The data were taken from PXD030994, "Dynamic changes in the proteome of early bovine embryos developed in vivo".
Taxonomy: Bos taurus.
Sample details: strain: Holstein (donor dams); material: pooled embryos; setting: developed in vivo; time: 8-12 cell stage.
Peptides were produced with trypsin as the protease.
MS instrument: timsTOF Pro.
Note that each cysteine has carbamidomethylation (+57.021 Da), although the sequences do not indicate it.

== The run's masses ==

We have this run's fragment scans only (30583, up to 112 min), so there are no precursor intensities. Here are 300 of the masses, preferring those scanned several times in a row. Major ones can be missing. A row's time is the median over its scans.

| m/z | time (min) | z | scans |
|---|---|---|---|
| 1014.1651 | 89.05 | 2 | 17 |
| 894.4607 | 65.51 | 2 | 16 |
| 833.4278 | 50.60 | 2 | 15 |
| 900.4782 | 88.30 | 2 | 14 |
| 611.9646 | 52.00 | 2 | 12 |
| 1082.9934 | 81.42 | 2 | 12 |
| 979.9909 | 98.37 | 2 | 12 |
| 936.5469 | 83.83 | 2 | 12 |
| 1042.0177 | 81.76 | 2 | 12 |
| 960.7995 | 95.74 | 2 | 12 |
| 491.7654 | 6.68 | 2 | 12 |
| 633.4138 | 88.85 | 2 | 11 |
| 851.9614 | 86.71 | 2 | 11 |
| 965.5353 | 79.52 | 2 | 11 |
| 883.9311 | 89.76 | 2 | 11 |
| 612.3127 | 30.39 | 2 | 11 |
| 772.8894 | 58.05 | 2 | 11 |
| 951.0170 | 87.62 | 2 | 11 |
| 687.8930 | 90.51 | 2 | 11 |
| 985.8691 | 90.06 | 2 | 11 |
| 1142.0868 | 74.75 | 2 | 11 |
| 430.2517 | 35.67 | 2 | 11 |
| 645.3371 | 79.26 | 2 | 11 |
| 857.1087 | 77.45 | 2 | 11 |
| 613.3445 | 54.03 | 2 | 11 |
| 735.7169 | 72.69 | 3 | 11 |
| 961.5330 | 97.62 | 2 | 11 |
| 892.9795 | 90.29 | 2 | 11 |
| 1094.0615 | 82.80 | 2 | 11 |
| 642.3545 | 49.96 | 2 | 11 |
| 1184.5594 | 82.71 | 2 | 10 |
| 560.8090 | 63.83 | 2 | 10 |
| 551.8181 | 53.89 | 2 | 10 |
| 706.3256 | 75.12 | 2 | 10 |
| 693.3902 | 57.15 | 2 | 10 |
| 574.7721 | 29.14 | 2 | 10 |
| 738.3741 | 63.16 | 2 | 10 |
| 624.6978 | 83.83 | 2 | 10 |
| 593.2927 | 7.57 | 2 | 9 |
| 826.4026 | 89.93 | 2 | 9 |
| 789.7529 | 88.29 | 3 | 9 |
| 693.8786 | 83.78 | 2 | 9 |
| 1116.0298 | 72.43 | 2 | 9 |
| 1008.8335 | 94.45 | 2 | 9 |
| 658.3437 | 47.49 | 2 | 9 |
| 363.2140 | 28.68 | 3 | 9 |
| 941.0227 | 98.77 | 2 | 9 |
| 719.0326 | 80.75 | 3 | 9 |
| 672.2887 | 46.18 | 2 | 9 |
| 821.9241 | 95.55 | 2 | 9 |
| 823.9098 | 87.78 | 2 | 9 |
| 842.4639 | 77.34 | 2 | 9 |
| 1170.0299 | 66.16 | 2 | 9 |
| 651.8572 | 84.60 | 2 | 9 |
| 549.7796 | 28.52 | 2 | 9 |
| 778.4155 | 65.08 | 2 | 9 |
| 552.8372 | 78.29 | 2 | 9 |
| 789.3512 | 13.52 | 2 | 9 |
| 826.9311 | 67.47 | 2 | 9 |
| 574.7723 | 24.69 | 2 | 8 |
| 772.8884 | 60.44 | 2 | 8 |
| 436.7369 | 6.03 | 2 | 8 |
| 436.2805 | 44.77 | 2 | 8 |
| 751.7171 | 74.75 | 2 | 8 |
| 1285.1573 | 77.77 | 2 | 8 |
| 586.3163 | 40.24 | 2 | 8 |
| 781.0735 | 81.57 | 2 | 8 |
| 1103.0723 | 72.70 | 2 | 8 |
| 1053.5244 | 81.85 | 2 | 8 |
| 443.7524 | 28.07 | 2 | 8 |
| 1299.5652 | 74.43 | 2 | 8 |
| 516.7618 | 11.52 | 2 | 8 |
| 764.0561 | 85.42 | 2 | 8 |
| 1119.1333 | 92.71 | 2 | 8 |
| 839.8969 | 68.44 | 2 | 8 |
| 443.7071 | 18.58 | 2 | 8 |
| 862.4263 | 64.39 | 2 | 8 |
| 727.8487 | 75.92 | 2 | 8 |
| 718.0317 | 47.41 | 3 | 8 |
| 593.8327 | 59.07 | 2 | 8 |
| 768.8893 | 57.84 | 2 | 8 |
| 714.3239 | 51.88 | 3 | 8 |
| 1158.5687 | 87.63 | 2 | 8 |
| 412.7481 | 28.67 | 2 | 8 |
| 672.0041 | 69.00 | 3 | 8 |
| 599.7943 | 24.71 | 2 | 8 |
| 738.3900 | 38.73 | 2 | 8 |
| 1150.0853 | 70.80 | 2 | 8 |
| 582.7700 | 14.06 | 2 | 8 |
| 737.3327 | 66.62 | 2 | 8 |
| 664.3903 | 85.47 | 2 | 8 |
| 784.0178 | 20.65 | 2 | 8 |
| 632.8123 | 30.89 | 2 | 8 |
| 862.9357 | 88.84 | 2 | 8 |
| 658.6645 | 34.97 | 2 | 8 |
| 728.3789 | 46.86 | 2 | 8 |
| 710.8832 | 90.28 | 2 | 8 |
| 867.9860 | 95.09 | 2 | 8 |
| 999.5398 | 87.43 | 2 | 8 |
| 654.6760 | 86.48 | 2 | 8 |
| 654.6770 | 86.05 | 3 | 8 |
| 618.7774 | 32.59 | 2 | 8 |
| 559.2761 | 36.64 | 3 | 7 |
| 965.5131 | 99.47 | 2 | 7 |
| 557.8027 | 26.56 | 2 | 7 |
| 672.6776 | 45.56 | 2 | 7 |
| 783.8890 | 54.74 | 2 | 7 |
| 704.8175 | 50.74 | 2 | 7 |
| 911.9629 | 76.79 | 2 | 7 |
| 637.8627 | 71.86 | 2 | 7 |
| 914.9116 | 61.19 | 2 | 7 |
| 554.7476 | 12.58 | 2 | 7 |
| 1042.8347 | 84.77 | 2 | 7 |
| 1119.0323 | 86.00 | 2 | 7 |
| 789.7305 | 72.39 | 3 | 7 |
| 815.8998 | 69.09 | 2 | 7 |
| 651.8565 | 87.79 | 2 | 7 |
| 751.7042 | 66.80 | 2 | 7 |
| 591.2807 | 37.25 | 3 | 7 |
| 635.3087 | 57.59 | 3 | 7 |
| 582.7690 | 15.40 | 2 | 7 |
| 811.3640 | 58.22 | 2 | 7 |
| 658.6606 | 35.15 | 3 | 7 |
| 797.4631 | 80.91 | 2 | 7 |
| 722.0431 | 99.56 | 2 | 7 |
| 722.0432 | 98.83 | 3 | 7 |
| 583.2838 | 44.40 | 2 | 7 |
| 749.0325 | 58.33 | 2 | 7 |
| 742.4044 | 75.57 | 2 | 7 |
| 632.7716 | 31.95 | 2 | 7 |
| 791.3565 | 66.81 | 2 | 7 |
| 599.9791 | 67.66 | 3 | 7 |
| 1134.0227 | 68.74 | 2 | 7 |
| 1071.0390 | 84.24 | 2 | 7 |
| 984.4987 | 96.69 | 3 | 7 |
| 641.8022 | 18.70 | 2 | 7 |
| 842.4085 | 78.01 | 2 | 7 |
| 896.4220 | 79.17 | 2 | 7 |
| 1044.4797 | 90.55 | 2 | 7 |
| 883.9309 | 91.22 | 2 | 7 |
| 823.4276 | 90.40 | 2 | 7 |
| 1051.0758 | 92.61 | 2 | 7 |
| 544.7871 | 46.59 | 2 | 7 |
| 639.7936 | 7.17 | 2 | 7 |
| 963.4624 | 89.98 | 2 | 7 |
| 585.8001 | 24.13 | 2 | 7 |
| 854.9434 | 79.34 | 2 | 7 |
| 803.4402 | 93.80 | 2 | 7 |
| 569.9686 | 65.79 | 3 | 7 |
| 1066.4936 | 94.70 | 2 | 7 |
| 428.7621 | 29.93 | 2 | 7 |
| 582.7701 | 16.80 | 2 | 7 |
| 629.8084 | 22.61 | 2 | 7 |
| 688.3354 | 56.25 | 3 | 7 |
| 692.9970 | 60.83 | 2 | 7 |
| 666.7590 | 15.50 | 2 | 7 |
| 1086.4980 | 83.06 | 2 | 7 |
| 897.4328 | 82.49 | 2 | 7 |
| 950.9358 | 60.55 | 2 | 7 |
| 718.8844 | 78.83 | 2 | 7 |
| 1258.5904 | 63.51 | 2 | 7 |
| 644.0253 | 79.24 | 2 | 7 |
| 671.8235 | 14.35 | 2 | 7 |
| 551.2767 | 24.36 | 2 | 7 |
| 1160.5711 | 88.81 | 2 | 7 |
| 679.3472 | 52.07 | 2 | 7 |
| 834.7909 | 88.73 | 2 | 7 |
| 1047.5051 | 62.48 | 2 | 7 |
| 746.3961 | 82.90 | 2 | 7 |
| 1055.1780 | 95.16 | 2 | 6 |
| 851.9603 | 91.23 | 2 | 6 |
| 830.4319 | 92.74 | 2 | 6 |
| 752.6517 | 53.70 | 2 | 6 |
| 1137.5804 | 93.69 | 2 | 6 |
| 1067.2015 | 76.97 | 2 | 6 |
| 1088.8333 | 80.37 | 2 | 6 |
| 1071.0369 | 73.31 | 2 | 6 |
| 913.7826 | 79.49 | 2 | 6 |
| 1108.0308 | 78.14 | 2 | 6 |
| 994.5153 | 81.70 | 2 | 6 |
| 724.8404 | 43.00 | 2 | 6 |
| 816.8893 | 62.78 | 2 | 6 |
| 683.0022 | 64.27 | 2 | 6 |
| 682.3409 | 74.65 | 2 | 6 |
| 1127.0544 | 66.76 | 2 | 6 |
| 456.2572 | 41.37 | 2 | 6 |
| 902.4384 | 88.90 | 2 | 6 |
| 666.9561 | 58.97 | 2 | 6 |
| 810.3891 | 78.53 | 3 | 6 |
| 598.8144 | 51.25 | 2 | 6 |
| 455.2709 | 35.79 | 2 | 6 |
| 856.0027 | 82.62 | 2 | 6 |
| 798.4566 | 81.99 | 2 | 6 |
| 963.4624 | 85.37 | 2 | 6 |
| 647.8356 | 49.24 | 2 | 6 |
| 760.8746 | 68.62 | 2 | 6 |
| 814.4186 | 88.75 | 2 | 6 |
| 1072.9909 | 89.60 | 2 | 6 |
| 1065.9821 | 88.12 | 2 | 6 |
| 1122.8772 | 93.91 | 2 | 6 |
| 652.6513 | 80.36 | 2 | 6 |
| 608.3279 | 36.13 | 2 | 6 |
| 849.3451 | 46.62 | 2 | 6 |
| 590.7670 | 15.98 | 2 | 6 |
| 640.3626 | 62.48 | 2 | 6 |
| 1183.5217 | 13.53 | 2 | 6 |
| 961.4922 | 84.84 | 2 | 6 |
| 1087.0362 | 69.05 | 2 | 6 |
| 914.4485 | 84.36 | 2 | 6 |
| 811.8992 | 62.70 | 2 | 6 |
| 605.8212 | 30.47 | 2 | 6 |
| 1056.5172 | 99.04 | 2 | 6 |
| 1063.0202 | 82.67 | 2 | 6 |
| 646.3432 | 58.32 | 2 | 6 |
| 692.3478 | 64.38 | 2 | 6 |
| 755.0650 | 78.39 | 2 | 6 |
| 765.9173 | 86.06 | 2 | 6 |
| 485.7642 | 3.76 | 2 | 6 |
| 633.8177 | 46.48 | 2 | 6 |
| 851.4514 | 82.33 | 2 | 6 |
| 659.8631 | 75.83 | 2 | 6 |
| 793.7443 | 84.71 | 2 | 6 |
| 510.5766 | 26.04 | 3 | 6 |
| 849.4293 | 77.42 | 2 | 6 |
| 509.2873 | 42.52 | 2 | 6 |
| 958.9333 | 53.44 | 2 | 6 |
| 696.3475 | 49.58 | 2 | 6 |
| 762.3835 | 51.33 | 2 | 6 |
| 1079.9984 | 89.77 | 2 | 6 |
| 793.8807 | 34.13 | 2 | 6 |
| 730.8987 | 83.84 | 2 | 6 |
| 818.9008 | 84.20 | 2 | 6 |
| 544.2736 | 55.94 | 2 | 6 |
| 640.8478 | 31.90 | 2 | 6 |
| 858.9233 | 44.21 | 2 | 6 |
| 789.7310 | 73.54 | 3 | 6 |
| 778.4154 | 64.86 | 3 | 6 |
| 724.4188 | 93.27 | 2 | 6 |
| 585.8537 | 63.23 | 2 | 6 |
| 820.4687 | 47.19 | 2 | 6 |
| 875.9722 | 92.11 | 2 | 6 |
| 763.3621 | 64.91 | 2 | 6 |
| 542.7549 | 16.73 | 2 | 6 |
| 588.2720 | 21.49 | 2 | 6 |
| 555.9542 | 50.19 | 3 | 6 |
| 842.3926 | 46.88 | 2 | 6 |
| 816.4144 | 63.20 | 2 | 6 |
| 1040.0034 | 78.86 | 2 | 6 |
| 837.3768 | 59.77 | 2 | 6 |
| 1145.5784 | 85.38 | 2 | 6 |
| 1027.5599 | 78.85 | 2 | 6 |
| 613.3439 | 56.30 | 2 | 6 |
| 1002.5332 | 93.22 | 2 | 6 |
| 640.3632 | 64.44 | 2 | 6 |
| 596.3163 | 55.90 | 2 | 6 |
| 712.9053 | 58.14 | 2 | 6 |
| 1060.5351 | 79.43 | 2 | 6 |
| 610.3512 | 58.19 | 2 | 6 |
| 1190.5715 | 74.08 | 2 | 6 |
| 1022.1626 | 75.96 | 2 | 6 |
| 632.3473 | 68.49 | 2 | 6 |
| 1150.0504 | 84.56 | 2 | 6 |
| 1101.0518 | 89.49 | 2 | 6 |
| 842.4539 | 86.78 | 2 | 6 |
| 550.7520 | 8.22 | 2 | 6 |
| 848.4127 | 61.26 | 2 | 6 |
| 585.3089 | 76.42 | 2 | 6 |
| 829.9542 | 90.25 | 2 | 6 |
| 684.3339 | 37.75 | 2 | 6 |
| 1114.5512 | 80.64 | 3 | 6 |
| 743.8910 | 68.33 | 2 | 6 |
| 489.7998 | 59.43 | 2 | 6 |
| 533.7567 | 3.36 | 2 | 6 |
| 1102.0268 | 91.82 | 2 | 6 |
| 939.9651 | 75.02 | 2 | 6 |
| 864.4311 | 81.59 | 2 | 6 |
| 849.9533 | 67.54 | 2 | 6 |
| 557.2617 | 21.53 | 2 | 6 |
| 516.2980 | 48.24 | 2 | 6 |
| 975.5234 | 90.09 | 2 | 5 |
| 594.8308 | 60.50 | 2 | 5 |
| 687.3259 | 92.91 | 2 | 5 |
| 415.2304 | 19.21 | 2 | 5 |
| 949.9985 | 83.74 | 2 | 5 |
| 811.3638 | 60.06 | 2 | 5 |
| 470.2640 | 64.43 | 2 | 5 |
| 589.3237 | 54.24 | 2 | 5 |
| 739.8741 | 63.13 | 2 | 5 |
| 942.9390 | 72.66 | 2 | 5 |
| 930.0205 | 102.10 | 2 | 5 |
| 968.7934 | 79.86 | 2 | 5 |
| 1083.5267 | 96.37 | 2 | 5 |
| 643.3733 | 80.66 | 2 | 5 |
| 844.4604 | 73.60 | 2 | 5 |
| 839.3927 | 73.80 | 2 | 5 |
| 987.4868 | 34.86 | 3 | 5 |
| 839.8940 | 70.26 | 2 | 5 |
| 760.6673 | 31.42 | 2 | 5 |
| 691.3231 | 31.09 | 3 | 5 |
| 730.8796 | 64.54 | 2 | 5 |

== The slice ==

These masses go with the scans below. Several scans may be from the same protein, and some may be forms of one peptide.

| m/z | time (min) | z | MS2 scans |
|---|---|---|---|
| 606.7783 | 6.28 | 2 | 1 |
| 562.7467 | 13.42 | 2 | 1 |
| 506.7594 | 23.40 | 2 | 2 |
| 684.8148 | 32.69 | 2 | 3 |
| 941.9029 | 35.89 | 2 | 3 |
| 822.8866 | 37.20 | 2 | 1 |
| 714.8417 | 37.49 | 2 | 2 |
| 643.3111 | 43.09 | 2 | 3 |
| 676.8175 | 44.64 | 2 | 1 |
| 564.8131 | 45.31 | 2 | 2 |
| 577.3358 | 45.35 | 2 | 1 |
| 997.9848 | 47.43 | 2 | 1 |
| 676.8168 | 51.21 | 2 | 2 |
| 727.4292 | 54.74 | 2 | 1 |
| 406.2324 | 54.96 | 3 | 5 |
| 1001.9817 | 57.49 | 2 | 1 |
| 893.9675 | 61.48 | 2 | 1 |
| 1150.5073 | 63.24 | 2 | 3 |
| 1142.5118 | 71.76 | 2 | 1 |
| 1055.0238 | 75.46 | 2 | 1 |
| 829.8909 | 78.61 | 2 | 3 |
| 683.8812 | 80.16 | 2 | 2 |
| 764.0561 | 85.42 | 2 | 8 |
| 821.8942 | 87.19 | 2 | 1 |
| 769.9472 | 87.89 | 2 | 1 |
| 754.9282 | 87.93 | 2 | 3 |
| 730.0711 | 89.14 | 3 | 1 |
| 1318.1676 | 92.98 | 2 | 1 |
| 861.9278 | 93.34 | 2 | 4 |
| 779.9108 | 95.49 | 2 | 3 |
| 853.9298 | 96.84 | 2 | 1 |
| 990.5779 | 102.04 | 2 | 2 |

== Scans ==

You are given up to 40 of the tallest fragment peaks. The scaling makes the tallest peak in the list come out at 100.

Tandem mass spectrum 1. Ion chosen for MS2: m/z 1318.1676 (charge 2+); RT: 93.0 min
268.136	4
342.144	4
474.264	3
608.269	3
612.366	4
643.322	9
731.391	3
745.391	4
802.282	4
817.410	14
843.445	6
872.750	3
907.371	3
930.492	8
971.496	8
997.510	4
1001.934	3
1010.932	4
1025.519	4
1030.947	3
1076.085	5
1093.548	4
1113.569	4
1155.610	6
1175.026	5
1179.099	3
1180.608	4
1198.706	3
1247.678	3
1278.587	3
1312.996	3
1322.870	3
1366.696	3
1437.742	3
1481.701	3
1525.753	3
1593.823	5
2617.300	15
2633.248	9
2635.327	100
Hits:
1) EETVLATVQALQTASYLSQQADLR | 90%
Source protein: Dolichyl-diphosphooligosaccharide--protein glycosyltransferase subunit 2 (RPN2, Q3SZI6)
What each peak is: [(474.264, "y4"), (643.322, "b6"), (817.410, "y7"), (843.445, "b8"), (930.492, "y8"), (971.496, "b9"), (1025.519, "b10-NH3"), (1093.548, "y9"), (1155.610, "b11"), (1180.608, "y10"), (1366.696, "b13-H2O"), (1437.742, "b14-H2O"), (1525.753, "b15-NH3"), (1593.823, "y14"), (2635.327, "precursor")]

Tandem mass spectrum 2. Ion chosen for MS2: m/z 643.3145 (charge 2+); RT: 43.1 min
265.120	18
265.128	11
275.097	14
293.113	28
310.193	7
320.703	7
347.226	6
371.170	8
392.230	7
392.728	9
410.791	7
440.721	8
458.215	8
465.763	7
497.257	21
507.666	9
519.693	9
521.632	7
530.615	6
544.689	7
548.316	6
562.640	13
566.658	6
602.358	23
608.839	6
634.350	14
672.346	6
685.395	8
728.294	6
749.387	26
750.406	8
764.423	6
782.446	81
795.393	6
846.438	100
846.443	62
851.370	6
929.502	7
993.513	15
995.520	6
Hits:
1) EYFPM(ox)QVVTR | 90%
Source protein: Thimet oligopeptidase (THOP1, Q1JPJ8)
What each peak is: [(265.120, "a2"), (275.097, "b2-H2O"), (293.113, "b2"), (497.257, "y8 2+"), (602.358, "y5"), (685.395, "y6-CH4SO"), (749.387, "y6"), (782.446, "y7-CH4SO"), (846.443, "y7"), (993.513, "y8")]

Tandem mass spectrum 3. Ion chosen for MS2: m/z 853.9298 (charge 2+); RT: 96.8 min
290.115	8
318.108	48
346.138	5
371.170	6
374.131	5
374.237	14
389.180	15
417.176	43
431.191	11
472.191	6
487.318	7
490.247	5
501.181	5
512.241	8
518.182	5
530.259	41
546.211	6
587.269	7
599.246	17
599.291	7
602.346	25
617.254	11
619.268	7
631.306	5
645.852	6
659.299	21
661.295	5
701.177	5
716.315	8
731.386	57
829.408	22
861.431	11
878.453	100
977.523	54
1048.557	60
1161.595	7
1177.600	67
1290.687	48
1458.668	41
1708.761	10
Hits:
1) ADMVIEAVFEDLNLK | 99%
Source protein: enoyl-CoA hydratase (HADHA, A0A3Q1NDR1)
What each peak is: [(290.115, "a3"), (318.108, "b3"), (346.138, "DMV internal"), (374.237, "y3"), (389.180, "a4"), (417.176, "b4"), (487.318, "y4"), (530.259, "b5"), (602.346, "y5"), (631.306, "a6"), (645.852, "y11 2+"), (659.299, "b6"), (731.386, "y6"), (829.408, "b8"), (861.431, "y7-NH3"), (878.453, "y7"), (977.523, "y8"), (1048.557, "y9"), (1177.600, "y10"), (1290.687, "y11")]

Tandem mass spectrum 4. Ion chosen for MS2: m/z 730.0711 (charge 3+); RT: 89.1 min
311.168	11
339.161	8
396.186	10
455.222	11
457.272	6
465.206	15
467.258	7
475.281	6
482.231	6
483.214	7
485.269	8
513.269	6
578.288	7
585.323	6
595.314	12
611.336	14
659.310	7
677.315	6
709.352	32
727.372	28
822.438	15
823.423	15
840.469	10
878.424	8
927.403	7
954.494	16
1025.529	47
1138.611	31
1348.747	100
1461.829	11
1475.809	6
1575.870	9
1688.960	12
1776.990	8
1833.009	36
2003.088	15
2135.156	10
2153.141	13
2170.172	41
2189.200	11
Hits:
1) QGGLGSINIPLLADLNHQISK | 90%
Source protein: Peroxiredoxin-4 (PRDX4, Q9BGI2)
What each peak is: [(339.161, "b4-NH3"), (396.186, "b5-NH3"), (457.272, "y4-H2O"), (475.281, "y4"), (482.231, "b6-H2O"), (483.214, "b6-NH3"), (513.269, "y9 2+"), (595.314, "b7-H2O"), (709.352, "b8-H2O"), (727.372, "b8"), (822.438, "b9-H2O"), (823.423, "b9-NH3"), (954.494, "y8"), (1025.529, "y9"), (1138.611, "y10"), (1348.747, "y12"), (1461.829, "y13"), (1575.870, "y14"), (1688.960, "y15"), (1833.009, "y17")]

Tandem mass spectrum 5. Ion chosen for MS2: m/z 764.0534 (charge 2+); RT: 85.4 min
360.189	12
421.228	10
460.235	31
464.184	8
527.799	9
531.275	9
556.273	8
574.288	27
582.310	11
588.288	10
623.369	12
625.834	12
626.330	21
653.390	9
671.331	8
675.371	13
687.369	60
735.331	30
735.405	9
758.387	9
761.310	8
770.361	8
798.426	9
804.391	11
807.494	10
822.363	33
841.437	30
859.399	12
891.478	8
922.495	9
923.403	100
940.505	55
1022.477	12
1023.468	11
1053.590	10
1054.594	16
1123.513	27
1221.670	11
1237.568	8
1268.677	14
Hits: no confident match

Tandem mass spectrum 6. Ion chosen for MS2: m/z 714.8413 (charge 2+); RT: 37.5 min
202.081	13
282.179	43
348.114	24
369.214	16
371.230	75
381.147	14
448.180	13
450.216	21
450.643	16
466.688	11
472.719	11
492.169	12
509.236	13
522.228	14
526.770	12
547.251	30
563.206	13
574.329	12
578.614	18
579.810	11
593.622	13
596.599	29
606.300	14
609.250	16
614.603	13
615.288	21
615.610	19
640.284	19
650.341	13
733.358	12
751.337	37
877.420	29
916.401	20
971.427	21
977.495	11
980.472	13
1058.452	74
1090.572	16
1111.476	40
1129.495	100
Hits:
1) LSVASGYSDVTDSK | 90%
Source protein: E3 ubiquitin-protein ligase (DTX2, A0A3Q1MNG7)
What each peak is: [(282.179, "b3-H2O"), (371.230, "b4"), (450.216, "y4"), (751.337, "y7"), (971.427, "y9"), (1058.452, "y10"), (1111.476, "y11-H2O"), (1129.495, "y11")]

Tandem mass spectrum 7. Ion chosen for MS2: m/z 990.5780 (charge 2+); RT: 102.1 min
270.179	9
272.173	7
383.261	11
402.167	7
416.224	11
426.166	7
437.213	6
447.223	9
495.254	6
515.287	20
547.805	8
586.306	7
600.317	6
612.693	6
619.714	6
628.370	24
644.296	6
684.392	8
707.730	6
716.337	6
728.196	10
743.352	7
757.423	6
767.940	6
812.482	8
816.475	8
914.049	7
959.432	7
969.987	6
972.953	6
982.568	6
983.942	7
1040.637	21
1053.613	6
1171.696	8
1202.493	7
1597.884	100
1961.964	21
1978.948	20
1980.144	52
Hits:
1) GLVLPM(ox)ALELVTVLVGSPR | 90%
Source protein: Galactokinase (GALK1, A6H768)
What each peak is: [(270.179, "b3"), (272.173, "y2"), (383.261, "b4"), (416.224, "y4"), (515.287, "y5"), (628.370, "y6"), (1040.637, "y10"), (1597.884, "y15"), (1980.144, "precursor")]

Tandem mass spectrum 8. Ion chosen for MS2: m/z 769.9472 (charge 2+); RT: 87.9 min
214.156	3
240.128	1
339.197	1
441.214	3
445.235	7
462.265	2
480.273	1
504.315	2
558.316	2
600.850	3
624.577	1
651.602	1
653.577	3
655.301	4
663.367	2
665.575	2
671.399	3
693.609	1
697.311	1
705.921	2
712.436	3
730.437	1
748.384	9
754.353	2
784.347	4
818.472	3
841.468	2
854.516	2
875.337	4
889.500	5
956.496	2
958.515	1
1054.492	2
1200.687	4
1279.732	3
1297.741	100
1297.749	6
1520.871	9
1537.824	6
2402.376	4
Hits:
1) QLPPLTAFILPSGGK | 99%
Source protein: Corrinoid adenosyltransferase MMAB (MMAB, Q58D49)
What each peak is: [(214.156, "a2"), (339.197, "b3"), (445.235, "y5"), (558.316, "y6"), (600.850, "y12 2+"), (671.399, "y7"), (705.921, "y14 2+"), (818.472, "y8"), (889.500, "y9"), (1200.687, "y12"), (1279.732, "y13-H2O"), (1297.749, "y13")]

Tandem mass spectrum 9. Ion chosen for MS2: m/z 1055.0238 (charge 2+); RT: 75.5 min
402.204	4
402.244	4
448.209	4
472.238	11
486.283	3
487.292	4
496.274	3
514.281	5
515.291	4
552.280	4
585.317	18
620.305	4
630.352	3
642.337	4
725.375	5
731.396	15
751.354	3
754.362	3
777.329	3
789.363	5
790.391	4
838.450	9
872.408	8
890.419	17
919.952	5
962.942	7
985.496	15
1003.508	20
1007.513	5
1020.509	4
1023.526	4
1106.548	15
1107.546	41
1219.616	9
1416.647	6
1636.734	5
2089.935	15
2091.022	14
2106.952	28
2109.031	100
Hits:
1) ALSEIAGM(ox)TLPYDTLDQVR | 90%
Source protein: NADH-ubiquinone oxidoreductase 75 kDa subunit, mitochondrial (NDUFS1, P15690)
What each peak is: [(402.244, "y3"), (496.274, "b5-H2O"), (514.281, "b5"), (585.317, "b6"), (630.352, "y5"), (642.337, "b7"), (725.375, "b8-CH4SO"), (731.396, "y6"), (789.363, "b8"), (872.408, "b9-H2O"), (890.419, "b9"), (985.496, "b10-H2O"), (1003.508, "b10"), (1106.548, "y9"), (1219.616, "y10"), (2109.031, "precursor")]

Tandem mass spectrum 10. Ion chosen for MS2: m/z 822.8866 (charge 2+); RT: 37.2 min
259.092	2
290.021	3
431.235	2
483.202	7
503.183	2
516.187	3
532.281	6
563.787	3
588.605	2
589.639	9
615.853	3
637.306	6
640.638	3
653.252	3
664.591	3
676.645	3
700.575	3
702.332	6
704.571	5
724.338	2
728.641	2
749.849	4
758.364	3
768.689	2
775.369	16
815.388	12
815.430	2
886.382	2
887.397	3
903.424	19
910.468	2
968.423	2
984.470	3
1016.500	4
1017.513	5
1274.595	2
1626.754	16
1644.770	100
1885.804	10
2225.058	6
Hits:
1) ELEEQLQNETFHK | 99%
Source protein: Shootin-1 (SHTN1, A0A3Q1MCX8)
What each peak is: [(431.235, "y3"), (483.202, "b4-H2O"), (532.281, "y4"), (563.787, "y9-H2O 2+"), (637.306, "y10 2+"), (724.338, "b6-H2O"), (749.849, "b12 2+"), (758.364, "y12 2+"), (775.369, "y6"), (886.382, "y7-NH3"), (903.424, "y7"), (984.470, "b8"), (1016.500, "y8"), (1644.770, "precursor")]

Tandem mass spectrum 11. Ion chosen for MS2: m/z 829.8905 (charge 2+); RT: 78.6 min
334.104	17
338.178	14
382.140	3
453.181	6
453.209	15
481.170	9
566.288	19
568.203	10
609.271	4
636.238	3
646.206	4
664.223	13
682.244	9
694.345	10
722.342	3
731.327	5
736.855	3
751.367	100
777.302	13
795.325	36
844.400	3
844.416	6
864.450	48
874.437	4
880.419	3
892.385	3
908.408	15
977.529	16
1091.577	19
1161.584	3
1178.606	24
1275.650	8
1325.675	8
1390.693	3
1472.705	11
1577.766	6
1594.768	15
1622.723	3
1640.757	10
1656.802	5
Hits:
1) DAM(ox)FSNLIGQLDYR | 99%
Source protein: enoyl-CoA hydratase (HADHA, A0A3Q1NDR1)
What each peak is: [(334.104, "b3"), (338.178, "y2"), (382.140, "M(ox)FS internal"), (453.209, "y3"), (481.170, "b4"), (566.288, "y4"), (568.203, "b5"), (682.244, "b6"), (694.345, "y5"), (731.327, "b7-CH4SO"), (736.855, "y12 2+"), (751.367, "y6"), (795.325, "b7"), (844.416, "b8-CH4SO"), (864.450, "y7"), (880.419, "a8"), (908.408, "b8"), (977.529, "y8"), (1091.577, "y9"), (1161.584, "y10-NH3"), (1178.606, "y10"), (1325.675, "y11"), (1472.705, "y12")]

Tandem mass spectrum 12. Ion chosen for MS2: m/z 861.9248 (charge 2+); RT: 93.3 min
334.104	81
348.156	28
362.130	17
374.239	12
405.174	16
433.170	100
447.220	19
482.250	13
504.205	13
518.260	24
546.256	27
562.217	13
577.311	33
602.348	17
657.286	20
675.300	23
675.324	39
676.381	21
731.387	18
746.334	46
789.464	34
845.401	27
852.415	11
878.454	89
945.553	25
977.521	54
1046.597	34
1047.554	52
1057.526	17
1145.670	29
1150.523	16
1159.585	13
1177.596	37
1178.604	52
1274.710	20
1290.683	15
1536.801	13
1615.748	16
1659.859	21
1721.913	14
Compared with scan 3, this peptide measures about 15.99 Da heavier. Shared peaks include scan 3's y3, y5, y6, y7, y8, y10 and y11. Shifted by that mass: that scan's b3 to 334.104, b4 to 433.170, b5 to 546.256, b6 to 675.300, b8 to 845.401.
Hits:
1) ADM(ox)VIEAVFEDLNLK | 99%
Source protein: enoyl-CoA hydratase (HADHA, A0A3Q1NDR1)
What each peak is: [(334.104, "b3"), (374.239, "y3"), (405.174, "a4"), (433.170, "b4"), (447.220, "EAVF internal"), (518.260, "a5"), (546.256, "b5"), (602.348, "y5"), (657.286, "b6-H2O"), (675.300, "b6"), (731.387, "y6"), (746.334, "b7"), (845.401, "b8"), (878.454, "y7"), (977.521, "y8"), (1159.585, "y10-H2O"), (1177.596, "y10"), (1178.604, "y10 isotope"), (1290.683, "y11"), (1536.801, "y13")]

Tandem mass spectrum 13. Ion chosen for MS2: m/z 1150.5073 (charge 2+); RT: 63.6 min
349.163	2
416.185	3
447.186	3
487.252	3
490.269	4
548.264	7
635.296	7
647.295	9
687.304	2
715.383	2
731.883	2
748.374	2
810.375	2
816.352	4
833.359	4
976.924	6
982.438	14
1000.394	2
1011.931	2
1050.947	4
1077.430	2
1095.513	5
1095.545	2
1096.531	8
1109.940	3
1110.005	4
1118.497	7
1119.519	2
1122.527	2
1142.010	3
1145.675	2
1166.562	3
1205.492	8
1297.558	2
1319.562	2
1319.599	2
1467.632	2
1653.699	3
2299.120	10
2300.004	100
Hits:
1) SIM(ox)GLEGEDEGAISM(ox)LSDNTAK | 90%
Source protein: Sec1 family domain-containing protein 1 (SCFD1, A0AAA9RXC4)
What each peak is: [(447.186, "M(ox)GLE internal"), (548.264, "y5"), (635.296, "y6"), (647.295, "b6"), (748.374, "y7"), (833.359, "b8"), (976.924, "y19 2+"), (982.438, "y9"), (1077.430, "b10"), (1095.545, "y10"), (1142.010, "precursor-NH3 2+"), (1166.562, "y11"), (1205.492, "b12"), (1467.632, "y14"), (1653.699, "y16"), (2300.004, "precursor")]

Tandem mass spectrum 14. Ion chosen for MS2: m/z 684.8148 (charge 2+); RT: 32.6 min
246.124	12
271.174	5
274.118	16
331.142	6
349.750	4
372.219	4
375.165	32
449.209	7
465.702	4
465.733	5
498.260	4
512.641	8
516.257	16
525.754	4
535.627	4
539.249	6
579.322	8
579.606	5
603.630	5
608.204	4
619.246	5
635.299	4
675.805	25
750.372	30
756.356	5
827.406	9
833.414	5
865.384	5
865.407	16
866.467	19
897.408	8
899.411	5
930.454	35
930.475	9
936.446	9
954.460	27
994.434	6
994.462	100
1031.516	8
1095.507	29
Hits:
1) CLTPM(ox)M(ox)SEVIR | 90%
Source protein: enoyl-CoA hydratase (HADHA, A0A3Q1NDR1)
What each peak is: [(246.124, "a2"), (271.174, "y2-NH3"), (274.118, "b2"), (375.165, "b3"), (449.209, "y7 2+"), (539.249, "y9-H2O 2+"), (619.246, "b5"), (675.805, "precursor-H2O 2+"), (750.372, "y6"), (833.414, "y7-CH4SO"), (897.408, "y7"), (994.462, "y8"), (1095.507, "y9")]

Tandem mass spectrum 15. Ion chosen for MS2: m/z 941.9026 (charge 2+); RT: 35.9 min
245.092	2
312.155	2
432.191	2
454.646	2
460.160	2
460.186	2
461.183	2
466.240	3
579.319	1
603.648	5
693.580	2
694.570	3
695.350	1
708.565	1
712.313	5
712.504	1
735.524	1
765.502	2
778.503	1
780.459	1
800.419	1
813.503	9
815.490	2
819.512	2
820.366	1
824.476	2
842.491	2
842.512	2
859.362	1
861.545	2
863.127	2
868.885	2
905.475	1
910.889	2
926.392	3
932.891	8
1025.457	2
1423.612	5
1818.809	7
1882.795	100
Hits:
1) M(ox)PSQPDVSSDEDIQYR | 90%
Source protein: enoyl-CoA hydratase (HADHA, A0A3Q1NDR1)
What each peak is: [(245.092, "b2"), (460.186, "b4"), (466.240, "y3"), (579.319, "y4"), (712.313, "y12 2+"), (859.362, "y15-H2O 2+"), (932.891, "precursor-H2O 2+"), (1025.457, "y8"), (1423.612, "y12"), (1882.795, "precursor")]

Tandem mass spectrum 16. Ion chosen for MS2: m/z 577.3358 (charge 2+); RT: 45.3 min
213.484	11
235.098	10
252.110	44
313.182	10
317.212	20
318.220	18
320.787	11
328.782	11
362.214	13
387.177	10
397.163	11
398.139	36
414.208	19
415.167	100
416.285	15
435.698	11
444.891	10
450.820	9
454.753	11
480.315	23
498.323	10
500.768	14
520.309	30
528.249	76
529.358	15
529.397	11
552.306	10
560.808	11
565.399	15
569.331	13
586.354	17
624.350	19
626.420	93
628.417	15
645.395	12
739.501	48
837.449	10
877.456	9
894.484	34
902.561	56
Hits:
1) NHYIPLVGIK | 99%
Source protein: Deubiquitinating protein VCPIP1 (VCPIP1, E1BCH9)
What each peak is: [(252.110, "b2"), (317.212, "y3"), (387.177, "a3"), (397.163, "b3-H2O"), (398.139, "b3-NH3"), (414.208, "HYI internal"), (415.167, "b3"), (416.285, "y4"), (480.315, "PLVGI internal"), (520.309, "y9 2+"), (528.249, "b4"), (529.358, "y5"), (626.420, "y6"), (739.501, "y7"), (837.449, "b7"), (877.456, "b8-NH3"), (894.484, "b8"), (902.561, "y8")]

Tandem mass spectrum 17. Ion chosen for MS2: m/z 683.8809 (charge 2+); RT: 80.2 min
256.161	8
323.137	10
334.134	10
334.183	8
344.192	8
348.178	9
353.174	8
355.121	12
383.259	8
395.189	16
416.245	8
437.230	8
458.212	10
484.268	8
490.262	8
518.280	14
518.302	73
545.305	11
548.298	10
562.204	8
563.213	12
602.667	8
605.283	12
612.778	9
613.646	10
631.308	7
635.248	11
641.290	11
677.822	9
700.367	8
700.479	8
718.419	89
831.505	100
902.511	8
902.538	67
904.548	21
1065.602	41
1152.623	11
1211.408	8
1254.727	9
Hits:
1) LTSYALSIPFVR | 99%
Source protein: enoyl-CoA hydratase (HADHA, A0A3Q1NDR1)
What each peak is: [(344.192, "PFV internal"), (518.302, "y4"), (718.419, "y6"), (831.505, "y7"), (902.538, "y8"), (1065.602, "y9"), (1152.623, "y10")]

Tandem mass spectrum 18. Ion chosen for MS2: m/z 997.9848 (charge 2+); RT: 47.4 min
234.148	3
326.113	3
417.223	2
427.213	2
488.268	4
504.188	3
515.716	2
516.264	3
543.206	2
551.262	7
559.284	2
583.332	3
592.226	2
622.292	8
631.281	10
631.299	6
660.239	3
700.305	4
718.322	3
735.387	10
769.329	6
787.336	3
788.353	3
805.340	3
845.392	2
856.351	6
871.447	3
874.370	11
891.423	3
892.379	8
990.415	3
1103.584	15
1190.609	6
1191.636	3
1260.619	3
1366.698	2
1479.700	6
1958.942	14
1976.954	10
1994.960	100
Hits:
1) LTTEADSSSPTGILATSESK | 90%
Source protein: Shootin-1 (SHTN1, A0A3Q1MCX8)
What each peak is: [(234.148, "y2"), (427.213, "b4-H2O"), (488.268, "a5"), (516.264, "b5"), (551.262, "y5"), (622.292, "y6"), (631.299, "b6"), (700.305, "b7-H2O"), (718.322, "b7"), (735.387, "y7"), (787.336, "b8-H2O"), (805.340, "b8"), (874.370, "b9-H2O"), (892.379, "b9"), (1103.584, "y11"), (1190.609, "y12"), (1260.619, "b13"), (1479.700, "y15"), (1994.960, "precursor")]

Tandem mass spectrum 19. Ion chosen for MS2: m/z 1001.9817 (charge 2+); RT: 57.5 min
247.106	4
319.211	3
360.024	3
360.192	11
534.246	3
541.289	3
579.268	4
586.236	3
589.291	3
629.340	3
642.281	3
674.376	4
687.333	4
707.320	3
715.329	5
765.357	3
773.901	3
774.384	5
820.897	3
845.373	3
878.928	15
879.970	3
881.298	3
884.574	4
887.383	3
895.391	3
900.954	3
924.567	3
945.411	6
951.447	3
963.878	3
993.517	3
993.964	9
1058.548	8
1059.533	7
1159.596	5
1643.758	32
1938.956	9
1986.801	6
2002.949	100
Hits:
1) VM(ox)LPEEETPVSQLSQGDK | 90%
Source protein: Crystallin beta-gamma domain containing 1 (CRYBG1, A0A3Q1MCW7)
What each peak is: [(247.106, "b2"), (360.192, "b3"), (534.246, "y5"), (687.333, "a6"), (715.329, "b6"), (765.357, "y14-NH3 2+"), (878.928, "y16 2+"), (945.411, "b8"), (1058.548, "y10"), (1159.596, "y11"), (1643.758, "y15"), (2002.949, "precursor")]

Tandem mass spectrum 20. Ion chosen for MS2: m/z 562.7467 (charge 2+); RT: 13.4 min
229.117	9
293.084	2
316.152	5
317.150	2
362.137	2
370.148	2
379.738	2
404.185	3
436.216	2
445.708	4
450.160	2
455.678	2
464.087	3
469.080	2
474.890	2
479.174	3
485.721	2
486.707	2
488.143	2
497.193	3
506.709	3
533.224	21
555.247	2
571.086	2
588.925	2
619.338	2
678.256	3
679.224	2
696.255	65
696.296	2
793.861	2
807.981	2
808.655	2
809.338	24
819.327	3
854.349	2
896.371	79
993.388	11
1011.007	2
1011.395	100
Hits:
1) DLSLGM(ox)DDSR | 75%
2) LDSLGM(ox)DDSR | 15%
These differ by one swap of neighbours.
Source protein: Cyclin-dependent kinase 13 (CDK13, E1BB52), if the peptide is right
What each peak is for the leading candidate: [(229.117, "b2"), (316.152, "b3"), (678.256, "y6-H2O"), (679.224, "y6-NH3"), (696.255, "y6"), (809.338, "y7"), (896.371, "y8")]

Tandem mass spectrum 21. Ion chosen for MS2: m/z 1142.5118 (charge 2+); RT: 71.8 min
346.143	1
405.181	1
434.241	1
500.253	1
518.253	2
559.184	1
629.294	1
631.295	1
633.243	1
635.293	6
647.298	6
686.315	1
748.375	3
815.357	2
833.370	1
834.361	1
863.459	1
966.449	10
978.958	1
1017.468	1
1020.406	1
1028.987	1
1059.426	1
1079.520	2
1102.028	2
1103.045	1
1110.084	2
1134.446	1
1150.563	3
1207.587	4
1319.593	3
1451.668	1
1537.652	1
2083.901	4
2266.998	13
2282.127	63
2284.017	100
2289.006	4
Compared with scan 13, the neutral mass is about 15.99 Da lighter. Recurring here: scan 13's b6, b8, y6 and y7. Shifted by that mass: that scan's y9 to 966.449, y11 to 1150.563, y14 to 1451.668.
Hits:
1) SIM(ox)GLEGEDEGAISMLSDNTAK | 90%
Source protein: Sec1 family domain-containing protein 1 (SCFD1, A0AAA9RXC4)
What each peak is: [(405.181, "b4"), (500.253, "b5-H2O"), (518.253, "b5"), (629.294, "b6-H2O"), (635.293, "y6"), (647.298, "b6"), (686.315, "b7-H2O"), (748.375, "y7"), (815.357, "b8-H2O"), (833.370, "b8"), (966.449, "y9"), (1059.426, "b10-H2O"), (1079.520, "y10"), (1134.446, "b11"), (1150.563, "y11"), (1207.587, "y12"), (1319.593, "y13-NH3"), (1451.668, "y14"), (2083.901, "y20"), (2284.017, "precursor")]

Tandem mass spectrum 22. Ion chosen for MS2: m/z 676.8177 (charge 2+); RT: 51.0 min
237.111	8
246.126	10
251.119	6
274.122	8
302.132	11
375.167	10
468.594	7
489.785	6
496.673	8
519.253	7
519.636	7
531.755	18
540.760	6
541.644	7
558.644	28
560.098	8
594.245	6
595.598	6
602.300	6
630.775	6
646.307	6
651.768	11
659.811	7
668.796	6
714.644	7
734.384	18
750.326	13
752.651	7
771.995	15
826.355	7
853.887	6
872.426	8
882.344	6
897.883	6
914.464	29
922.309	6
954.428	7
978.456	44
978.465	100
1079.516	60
Relative to scan 14, the neutral mass is about 15.99 Da lighter. Recurring here: scan 14's b2 and b3. Shifted by that mass: that scan's y6 to 734.384, y8 to 978.465, y9 to 1079.516.
Hits:
1) CLTPM(ox)MSEVIR | 85%
2) another sequence or form | 15%
Source protein: enoyl-CoA hydratase (HADHA, A0A3Q1NDR1)
What each peak is: [(246.126, "a2"), (274.122, "b2"), (375.167, "b3"), (531.755, "y9-NH3 2+"), (734.384, "y6"), (914.464, "y8-CH4SO"), (978.465, "y8"), (1079.516, "y9")]

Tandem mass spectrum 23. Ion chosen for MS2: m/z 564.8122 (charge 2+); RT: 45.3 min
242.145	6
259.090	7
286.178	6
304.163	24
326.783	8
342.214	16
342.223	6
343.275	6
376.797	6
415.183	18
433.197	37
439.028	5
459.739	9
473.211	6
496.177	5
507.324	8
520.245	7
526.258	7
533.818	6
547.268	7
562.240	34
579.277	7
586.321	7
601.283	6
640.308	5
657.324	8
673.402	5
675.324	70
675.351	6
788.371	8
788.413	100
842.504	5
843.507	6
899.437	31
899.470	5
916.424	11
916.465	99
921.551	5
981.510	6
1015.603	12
Hits:
1) LVQLLEEER | 99%
Source protein: Shootin-1 (SHTN1, A0A3Q1MCX8)
What each peak is: [(259.090, "EE internal"), (304.163, "y2"), (415.183, "y3-H2O"), (433.197, "y3"), (562.240, "y4"), (657.324, "y5-H2O"), (675.324, "y5"), (788.413, "y6"), (899.437, "y7-NH3"), (916.465, "y7")]

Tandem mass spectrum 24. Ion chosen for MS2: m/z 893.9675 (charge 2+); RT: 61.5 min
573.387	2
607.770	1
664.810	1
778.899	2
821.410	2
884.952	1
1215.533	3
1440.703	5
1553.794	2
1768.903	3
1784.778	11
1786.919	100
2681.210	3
Hits:
1) VESDREHFVDLLLSK | 60%
2) another sequence or form | 40%
Source protein: Alpha-1-acid glycoprotein (ORM1, Q3SZR3), if the peptide is right
What each peak is: [(573.387, "y5"), (607.770, "b10 2+"), (884.952, "precursor-H2O 2+"), (1440.703, "b12"), (1553.794, "b13")]

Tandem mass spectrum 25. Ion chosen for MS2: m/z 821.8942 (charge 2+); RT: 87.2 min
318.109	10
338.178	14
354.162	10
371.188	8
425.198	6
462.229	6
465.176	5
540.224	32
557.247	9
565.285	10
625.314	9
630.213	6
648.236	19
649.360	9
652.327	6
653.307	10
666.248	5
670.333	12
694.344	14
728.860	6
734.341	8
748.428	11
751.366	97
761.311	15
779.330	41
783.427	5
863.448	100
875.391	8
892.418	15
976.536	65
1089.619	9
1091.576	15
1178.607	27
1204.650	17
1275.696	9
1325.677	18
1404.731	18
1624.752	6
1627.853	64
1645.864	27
Compared with scan 11, the neutral mass is about 15.99 Da lighter. Shared peaks include scan 11's y2, y5, y6, y9, y10 and y11. Shifted by that mass: that scan's b3 to 318.109, b4 to 465.176, b6 to 666.248, b7 to 779.330, b8 to 892.418.
Hits:
1) DAMFSNLIGQLDYR | 99%
Source protein: enoyl-CoA hydratase (HADHA, A0A3Q1NDR1)
What each peak is: [(318.109, "b3"), (338.178, "y2"), (462.229, "FSNL internal"), (465.176, "b4"), (648.236, "b6-H2O"), (666.248, "b6"), (694.344, "y5"), (728.860, "y12 2+"), (734.341, "y6-NH3"), (751.366, "y6"), (779.330, "b7"), (875.391, "b8-NH3"), (892.418, "b8"), (1091.576, "y9"), (1178.607, "y10"), (1325.677, "y11")]

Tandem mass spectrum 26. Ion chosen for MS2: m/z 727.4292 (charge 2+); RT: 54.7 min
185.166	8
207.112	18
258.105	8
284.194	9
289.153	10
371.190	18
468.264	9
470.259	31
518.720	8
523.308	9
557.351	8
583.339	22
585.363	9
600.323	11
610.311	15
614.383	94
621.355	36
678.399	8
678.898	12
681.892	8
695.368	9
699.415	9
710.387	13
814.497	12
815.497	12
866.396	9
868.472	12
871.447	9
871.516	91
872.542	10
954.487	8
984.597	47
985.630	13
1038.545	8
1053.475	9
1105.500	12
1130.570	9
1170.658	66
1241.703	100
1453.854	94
Hits:
1) VIAGELGSLPELKK | 90%
Source protein: Leucine--tRNA ligase, cytoplasmic (LARS1, A0A3S5ZPT9)
What each peak is: [(185.166, "a2"), (258.105, "AGE internal"), (284.194, "b3"), (371.190, "IAGE internal"), (470.259, "b5"), (583.339, "b6"), (614.383, "y5"), (621.355, "y12 2+"), (814.497, "y7"), (815.497, "y7 isotope"), (871.516, "y8"), (984.597, "y9"), (1170.658, "y11"), (1241.703, "y12"), (1453.854, "precursor")]

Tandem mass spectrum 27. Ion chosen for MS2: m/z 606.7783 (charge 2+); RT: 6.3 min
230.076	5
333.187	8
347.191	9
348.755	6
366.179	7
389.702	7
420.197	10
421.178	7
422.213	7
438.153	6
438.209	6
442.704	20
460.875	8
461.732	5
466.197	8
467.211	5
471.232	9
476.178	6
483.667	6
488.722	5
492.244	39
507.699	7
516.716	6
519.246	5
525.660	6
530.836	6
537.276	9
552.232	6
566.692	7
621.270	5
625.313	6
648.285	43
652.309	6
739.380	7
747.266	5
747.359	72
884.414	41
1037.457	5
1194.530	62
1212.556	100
Hits:
1) NDVHVEADSAR | 99%
Source protein: Synaptogyrin-2 (SYNGR2, A7E3W5)
What each peak is: [(230.076, "b2"), (333.187, "y3"), (438.209, "a4"), (442.704, "y8 2+"), (466.197, "b4"), (492.244, "y9 2+"), (519.246, "y5"), (648.285, "y6"), (747.359, "y7"), (884.414, "y8"), (1212.556, "precursor")]

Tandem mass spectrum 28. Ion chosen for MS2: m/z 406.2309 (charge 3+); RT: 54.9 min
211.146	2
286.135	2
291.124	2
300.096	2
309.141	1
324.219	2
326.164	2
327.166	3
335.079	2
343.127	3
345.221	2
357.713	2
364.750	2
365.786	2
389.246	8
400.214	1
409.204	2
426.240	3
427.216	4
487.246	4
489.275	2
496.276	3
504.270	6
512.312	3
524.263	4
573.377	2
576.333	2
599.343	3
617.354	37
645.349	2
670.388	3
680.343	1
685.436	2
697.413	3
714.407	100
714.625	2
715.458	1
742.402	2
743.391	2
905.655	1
Hits:
1) LELFPVELEK | 35%
2) another sequence or form | 65%
Source protein: Protein phosphatase 1 regulatory subunit 9B (PPP1R9B, A0A3Q1M3I7), if the peptide is right
What each peak is: [(389.246, "y3"), (599.343, "y5-H2O"), (617.354, "y5"), (714.407, "y6")]

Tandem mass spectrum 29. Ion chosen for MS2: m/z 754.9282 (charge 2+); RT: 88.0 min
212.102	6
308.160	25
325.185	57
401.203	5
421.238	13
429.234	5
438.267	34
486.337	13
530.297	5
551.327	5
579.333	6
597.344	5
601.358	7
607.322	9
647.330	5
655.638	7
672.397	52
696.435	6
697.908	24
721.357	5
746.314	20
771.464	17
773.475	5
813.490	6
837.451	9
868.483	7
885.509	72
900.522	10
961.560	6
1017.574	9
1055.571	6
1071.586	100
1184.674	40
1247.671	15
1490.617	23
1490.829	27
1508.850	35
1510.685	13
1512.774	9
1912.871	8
Hits:
1) NPILWNVADVVIR | 99%
Source protein: Dolichyl-diphosphooligosaccharide--protein glycosyltransferase subunit 2 (RPN2, Q3SZI6)
What each peak is: [(212.102, "b2"), (308.160, "b3-NH3"), (325.185, "b3"), (421.238, "b4-NH3"), (438.267, "b4"), (486.337, "y4"), (601.358, "y5"), (607.322, "b5-NH3"), (672.397, "y6"), (697.908, "y12 2+"), (721.357, "b6-NH3"), (771.464, "y7"), (837.451, "b7"), (868.483, "y8-NH3"), (885.509, "y8"), (1071.586, "y9"), (1184.674, "y10"), (1508.850, "precursor")]

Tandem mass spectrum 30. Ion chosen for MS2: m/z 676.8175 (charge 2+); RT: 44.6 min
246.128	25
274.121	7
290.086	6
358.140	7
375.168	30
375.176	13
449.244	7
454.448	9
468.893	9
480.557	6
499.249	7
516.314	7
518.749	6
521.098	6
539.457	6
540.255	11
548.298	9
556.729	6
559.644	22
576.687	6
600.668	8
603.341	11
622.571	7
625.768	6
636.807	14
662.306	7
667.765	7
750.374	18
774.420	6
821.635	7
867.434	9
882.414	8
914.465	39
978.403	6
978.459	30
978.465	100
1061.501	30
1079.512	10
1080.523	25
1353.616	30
Same precursor as scan 22, but 6 min earlier. A modification may sit on another residue here, which would move the fragments between the two sites. The peaks in common include that scan's b2, b3, y8 and y9.
Hits:
1) CLTPMM(ox)SEVIR | 95%
Source protein: enoyl-CoA hydratase (HADHA, A0A3Q1NDR1)
What each peak is: [(246.128, "a2"), (274.121, "b2"), (375.168, "b3"), (516.314, "y4"), (540.255, "y9 2+"), (603.341, "y5"), (750.374, "y6"), (914.465, "y8-CH4SO"), (978.465, "y8"), (1061.501, "y9-H2O"), (1079.512, "y9")]

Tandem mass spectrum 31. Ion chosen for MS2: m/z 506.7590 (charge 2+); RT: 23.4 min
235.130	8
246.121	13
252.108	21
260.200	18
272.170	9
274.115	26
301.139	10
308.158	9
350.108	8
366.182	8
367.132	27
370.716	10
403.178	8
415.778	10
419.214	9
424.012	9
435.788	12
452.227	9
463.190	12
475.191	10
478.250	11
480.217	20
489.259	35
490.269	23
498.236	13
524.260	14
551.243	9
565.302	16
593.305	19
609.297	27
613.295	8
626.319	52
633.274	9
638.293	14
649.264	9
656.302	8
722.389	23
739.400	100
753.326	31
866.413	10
Hits:
1) SWLHNDLK | 99%
Source protein: NADH-ubiquinone oxidoreductase 75 kDa subunit, mitochondrial (NDUFS1, P15690)
What each peak is: [(246.121, "a2"), (252.108, "HN internal"), (260.200, "y2"), (274.115, "b2"), (367.132, "HND internal"), (480.217, "LHND internal"), (489.259, "y4"), (524.260, "b4"), (609.297, "y5-NH3"), (626.319, "y5"), (638.293, "b5"), (722.389, "y6-NH3"), (739.400, "y6"), (753.326, "b6"), (866.413, "b7")]

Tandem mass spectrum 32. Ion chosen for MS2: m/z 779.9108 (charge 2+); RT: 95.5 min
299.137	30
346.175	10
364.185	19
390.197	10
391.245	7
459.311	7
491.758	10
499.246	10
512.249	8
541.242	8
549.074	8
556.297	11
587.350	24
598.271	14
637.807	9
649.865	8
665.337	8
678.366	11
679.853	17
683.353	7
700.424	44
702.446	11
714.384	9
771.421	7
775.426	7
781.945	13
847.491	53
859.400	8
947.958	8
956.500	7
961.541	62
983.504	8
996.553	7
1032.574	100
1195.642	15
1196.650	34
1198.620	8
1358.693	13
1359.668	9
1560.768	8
Hits:
1) SLYYANFLEALVR | 99%
Source protein: Eukaryotic translation initiation factor 3 subunit J (EIF3J, Q0VCU8)
What each peak is: [(346.175, "b3-H2O"), (364.185, "b3"), (390.197, "FLE internal"), (587.350, "y5"), (679.853, "y11 2+"), (700.424, "y6"), (847.491, "y7"), (859.400, "b7"), (961.541, "y8"), (1032.574, "y9"), (1195.642, "y10"), (1358.693, "y11")]

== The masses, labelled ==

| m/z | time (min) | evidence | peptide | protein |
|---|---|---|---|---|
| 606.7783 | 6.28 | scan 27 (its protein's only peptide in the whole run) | NDVHVEADSAR | SYNGR2 (rests on one peptide) |
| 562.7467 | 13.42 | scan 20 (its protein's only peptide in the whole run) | DLSLGM(ox)DDSR (uncertain) | CDK13, if the peptide is right (rests on one peptide) |
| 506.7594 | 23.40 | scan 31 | SWLHNDLK | NDUFS1 |
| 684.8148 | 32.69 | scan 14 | CLTPM(ox)M(ox)SEVIR | HADHA |
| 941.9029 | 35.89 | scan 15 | M(ox)PSQPDVSSDEDIQYR | HADHA |
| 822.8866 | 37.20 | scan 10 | ELEEQLQNETFHK | SHTN1 |
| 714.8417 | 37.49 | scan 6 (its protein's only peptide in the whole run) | LSVASGYSDVTDSK | DTX2 (rests on one peptide) |
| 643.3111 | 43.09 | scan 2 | EYFPM(ox)QVVTR | THOP1 |
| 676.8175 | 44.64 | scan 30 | CLTPMM(ox)SEVIR | HADHA |
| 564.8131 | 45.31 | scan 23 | LVQLLEEER | SHTN1 |
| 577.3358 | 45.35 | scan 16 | NHYIPLVGIK | VCPIP1 |
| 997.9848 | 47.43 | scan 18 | LTTEADSSSPTGILATSESK | SHTN1 |
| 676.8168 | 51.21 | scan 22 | CLTPM(ox)MSEVIR | HADHA |
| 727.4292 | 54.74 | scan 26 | VIAGELGSLPELKK | LARS1 |
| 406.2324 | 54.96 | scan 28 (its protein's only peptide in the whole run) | LELFPVELEK (only a guess) | PPP1R9B, if the peptide is right (rests on one peptide) |
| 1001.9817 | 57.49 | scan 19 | VM(ox)LPEEETPVSQLSQGDK | CRYBG1 |
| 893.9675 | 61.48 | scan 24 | VESDREHFVDLLLSK (uncertain) | ORM1, if the peptide is right |
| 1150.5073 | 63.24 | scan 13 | SIM(ox)GLEGEDEGAISM(ox)LSDNTAK | SCFD1 |
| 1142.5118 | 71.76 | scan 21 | SIM(ox)GLEGEDEGAISMLSDNTAK | SCFD1 |
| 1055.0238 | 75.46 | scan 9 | ALSEIAGM(ox)TLPYDTLDQVR | NDUFS1 |
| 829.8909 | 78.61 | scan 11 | DAM(ox)FSNLIGQLDYR | HADHA |
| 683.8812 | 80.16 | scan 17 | LTSYALSIPFVR | HADHA |
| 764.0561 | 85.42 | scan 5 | unknown | - |
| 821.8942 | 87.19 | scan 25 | DAMFSNLIGQLDYR | HADHA |
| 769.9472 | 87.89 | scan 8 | QLPPLTAFILPSGGK | MMAB |
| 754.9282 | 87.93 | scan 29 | NPILWNVADVVIR | RPN2 |
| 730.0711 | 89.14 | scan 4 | QGGLGSINIPLLADLNHQISK | PRDX4 |
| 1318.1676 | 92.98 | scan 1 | EETVLATVQALQTASYLSQQADLR | RPN2 |
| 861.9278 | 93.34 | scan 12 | ADM(ox)VIEAVFEDLNLK | HADHA |
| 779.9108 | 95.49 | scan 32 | SLYYANFLEALVR | EIF3J |
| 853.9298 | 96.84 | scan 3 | ADMVIEAVFEDLNLK | HADHA |
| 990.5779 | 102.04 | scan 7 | GLVLPM(ox)ALELVTVLVGSPR | GALK1 |

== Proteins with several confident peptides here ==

- Scans 1 and 29: 2 peptides of Dolichyl-diphosphooligosaccharide--protein glycosyltransferase subunit 2 (RPN2, Q3SZI6). These scans cover residues 155-178 and 492-504 of its 631 residues.
- Scans 3, 11, 12, 14, 15, 17, 22, 25 and 30: 5 peptides of enoyl-CoA hydratase (HADHA, A0A3Q1NDR1). These scans cover residues 276-287, 430-443, 448-462, 557-567 and 668-683 of its 770 residues.
- Scans 9 and 31: 2 peptides of NADH-ubiquinone oxidoreductase 75 kDa subunit, mitochondrial (NDUFS1, P15690). These scans cover residues 421-428 and 625-643 of its 727 residues.
- Scans 10, 18 and 23: 3 peptides of Shootin-1 (SHTN1, A0A3Q1MCX8). These scans cover residues 272-280, 289-301 and 487-506 of its 628 residues.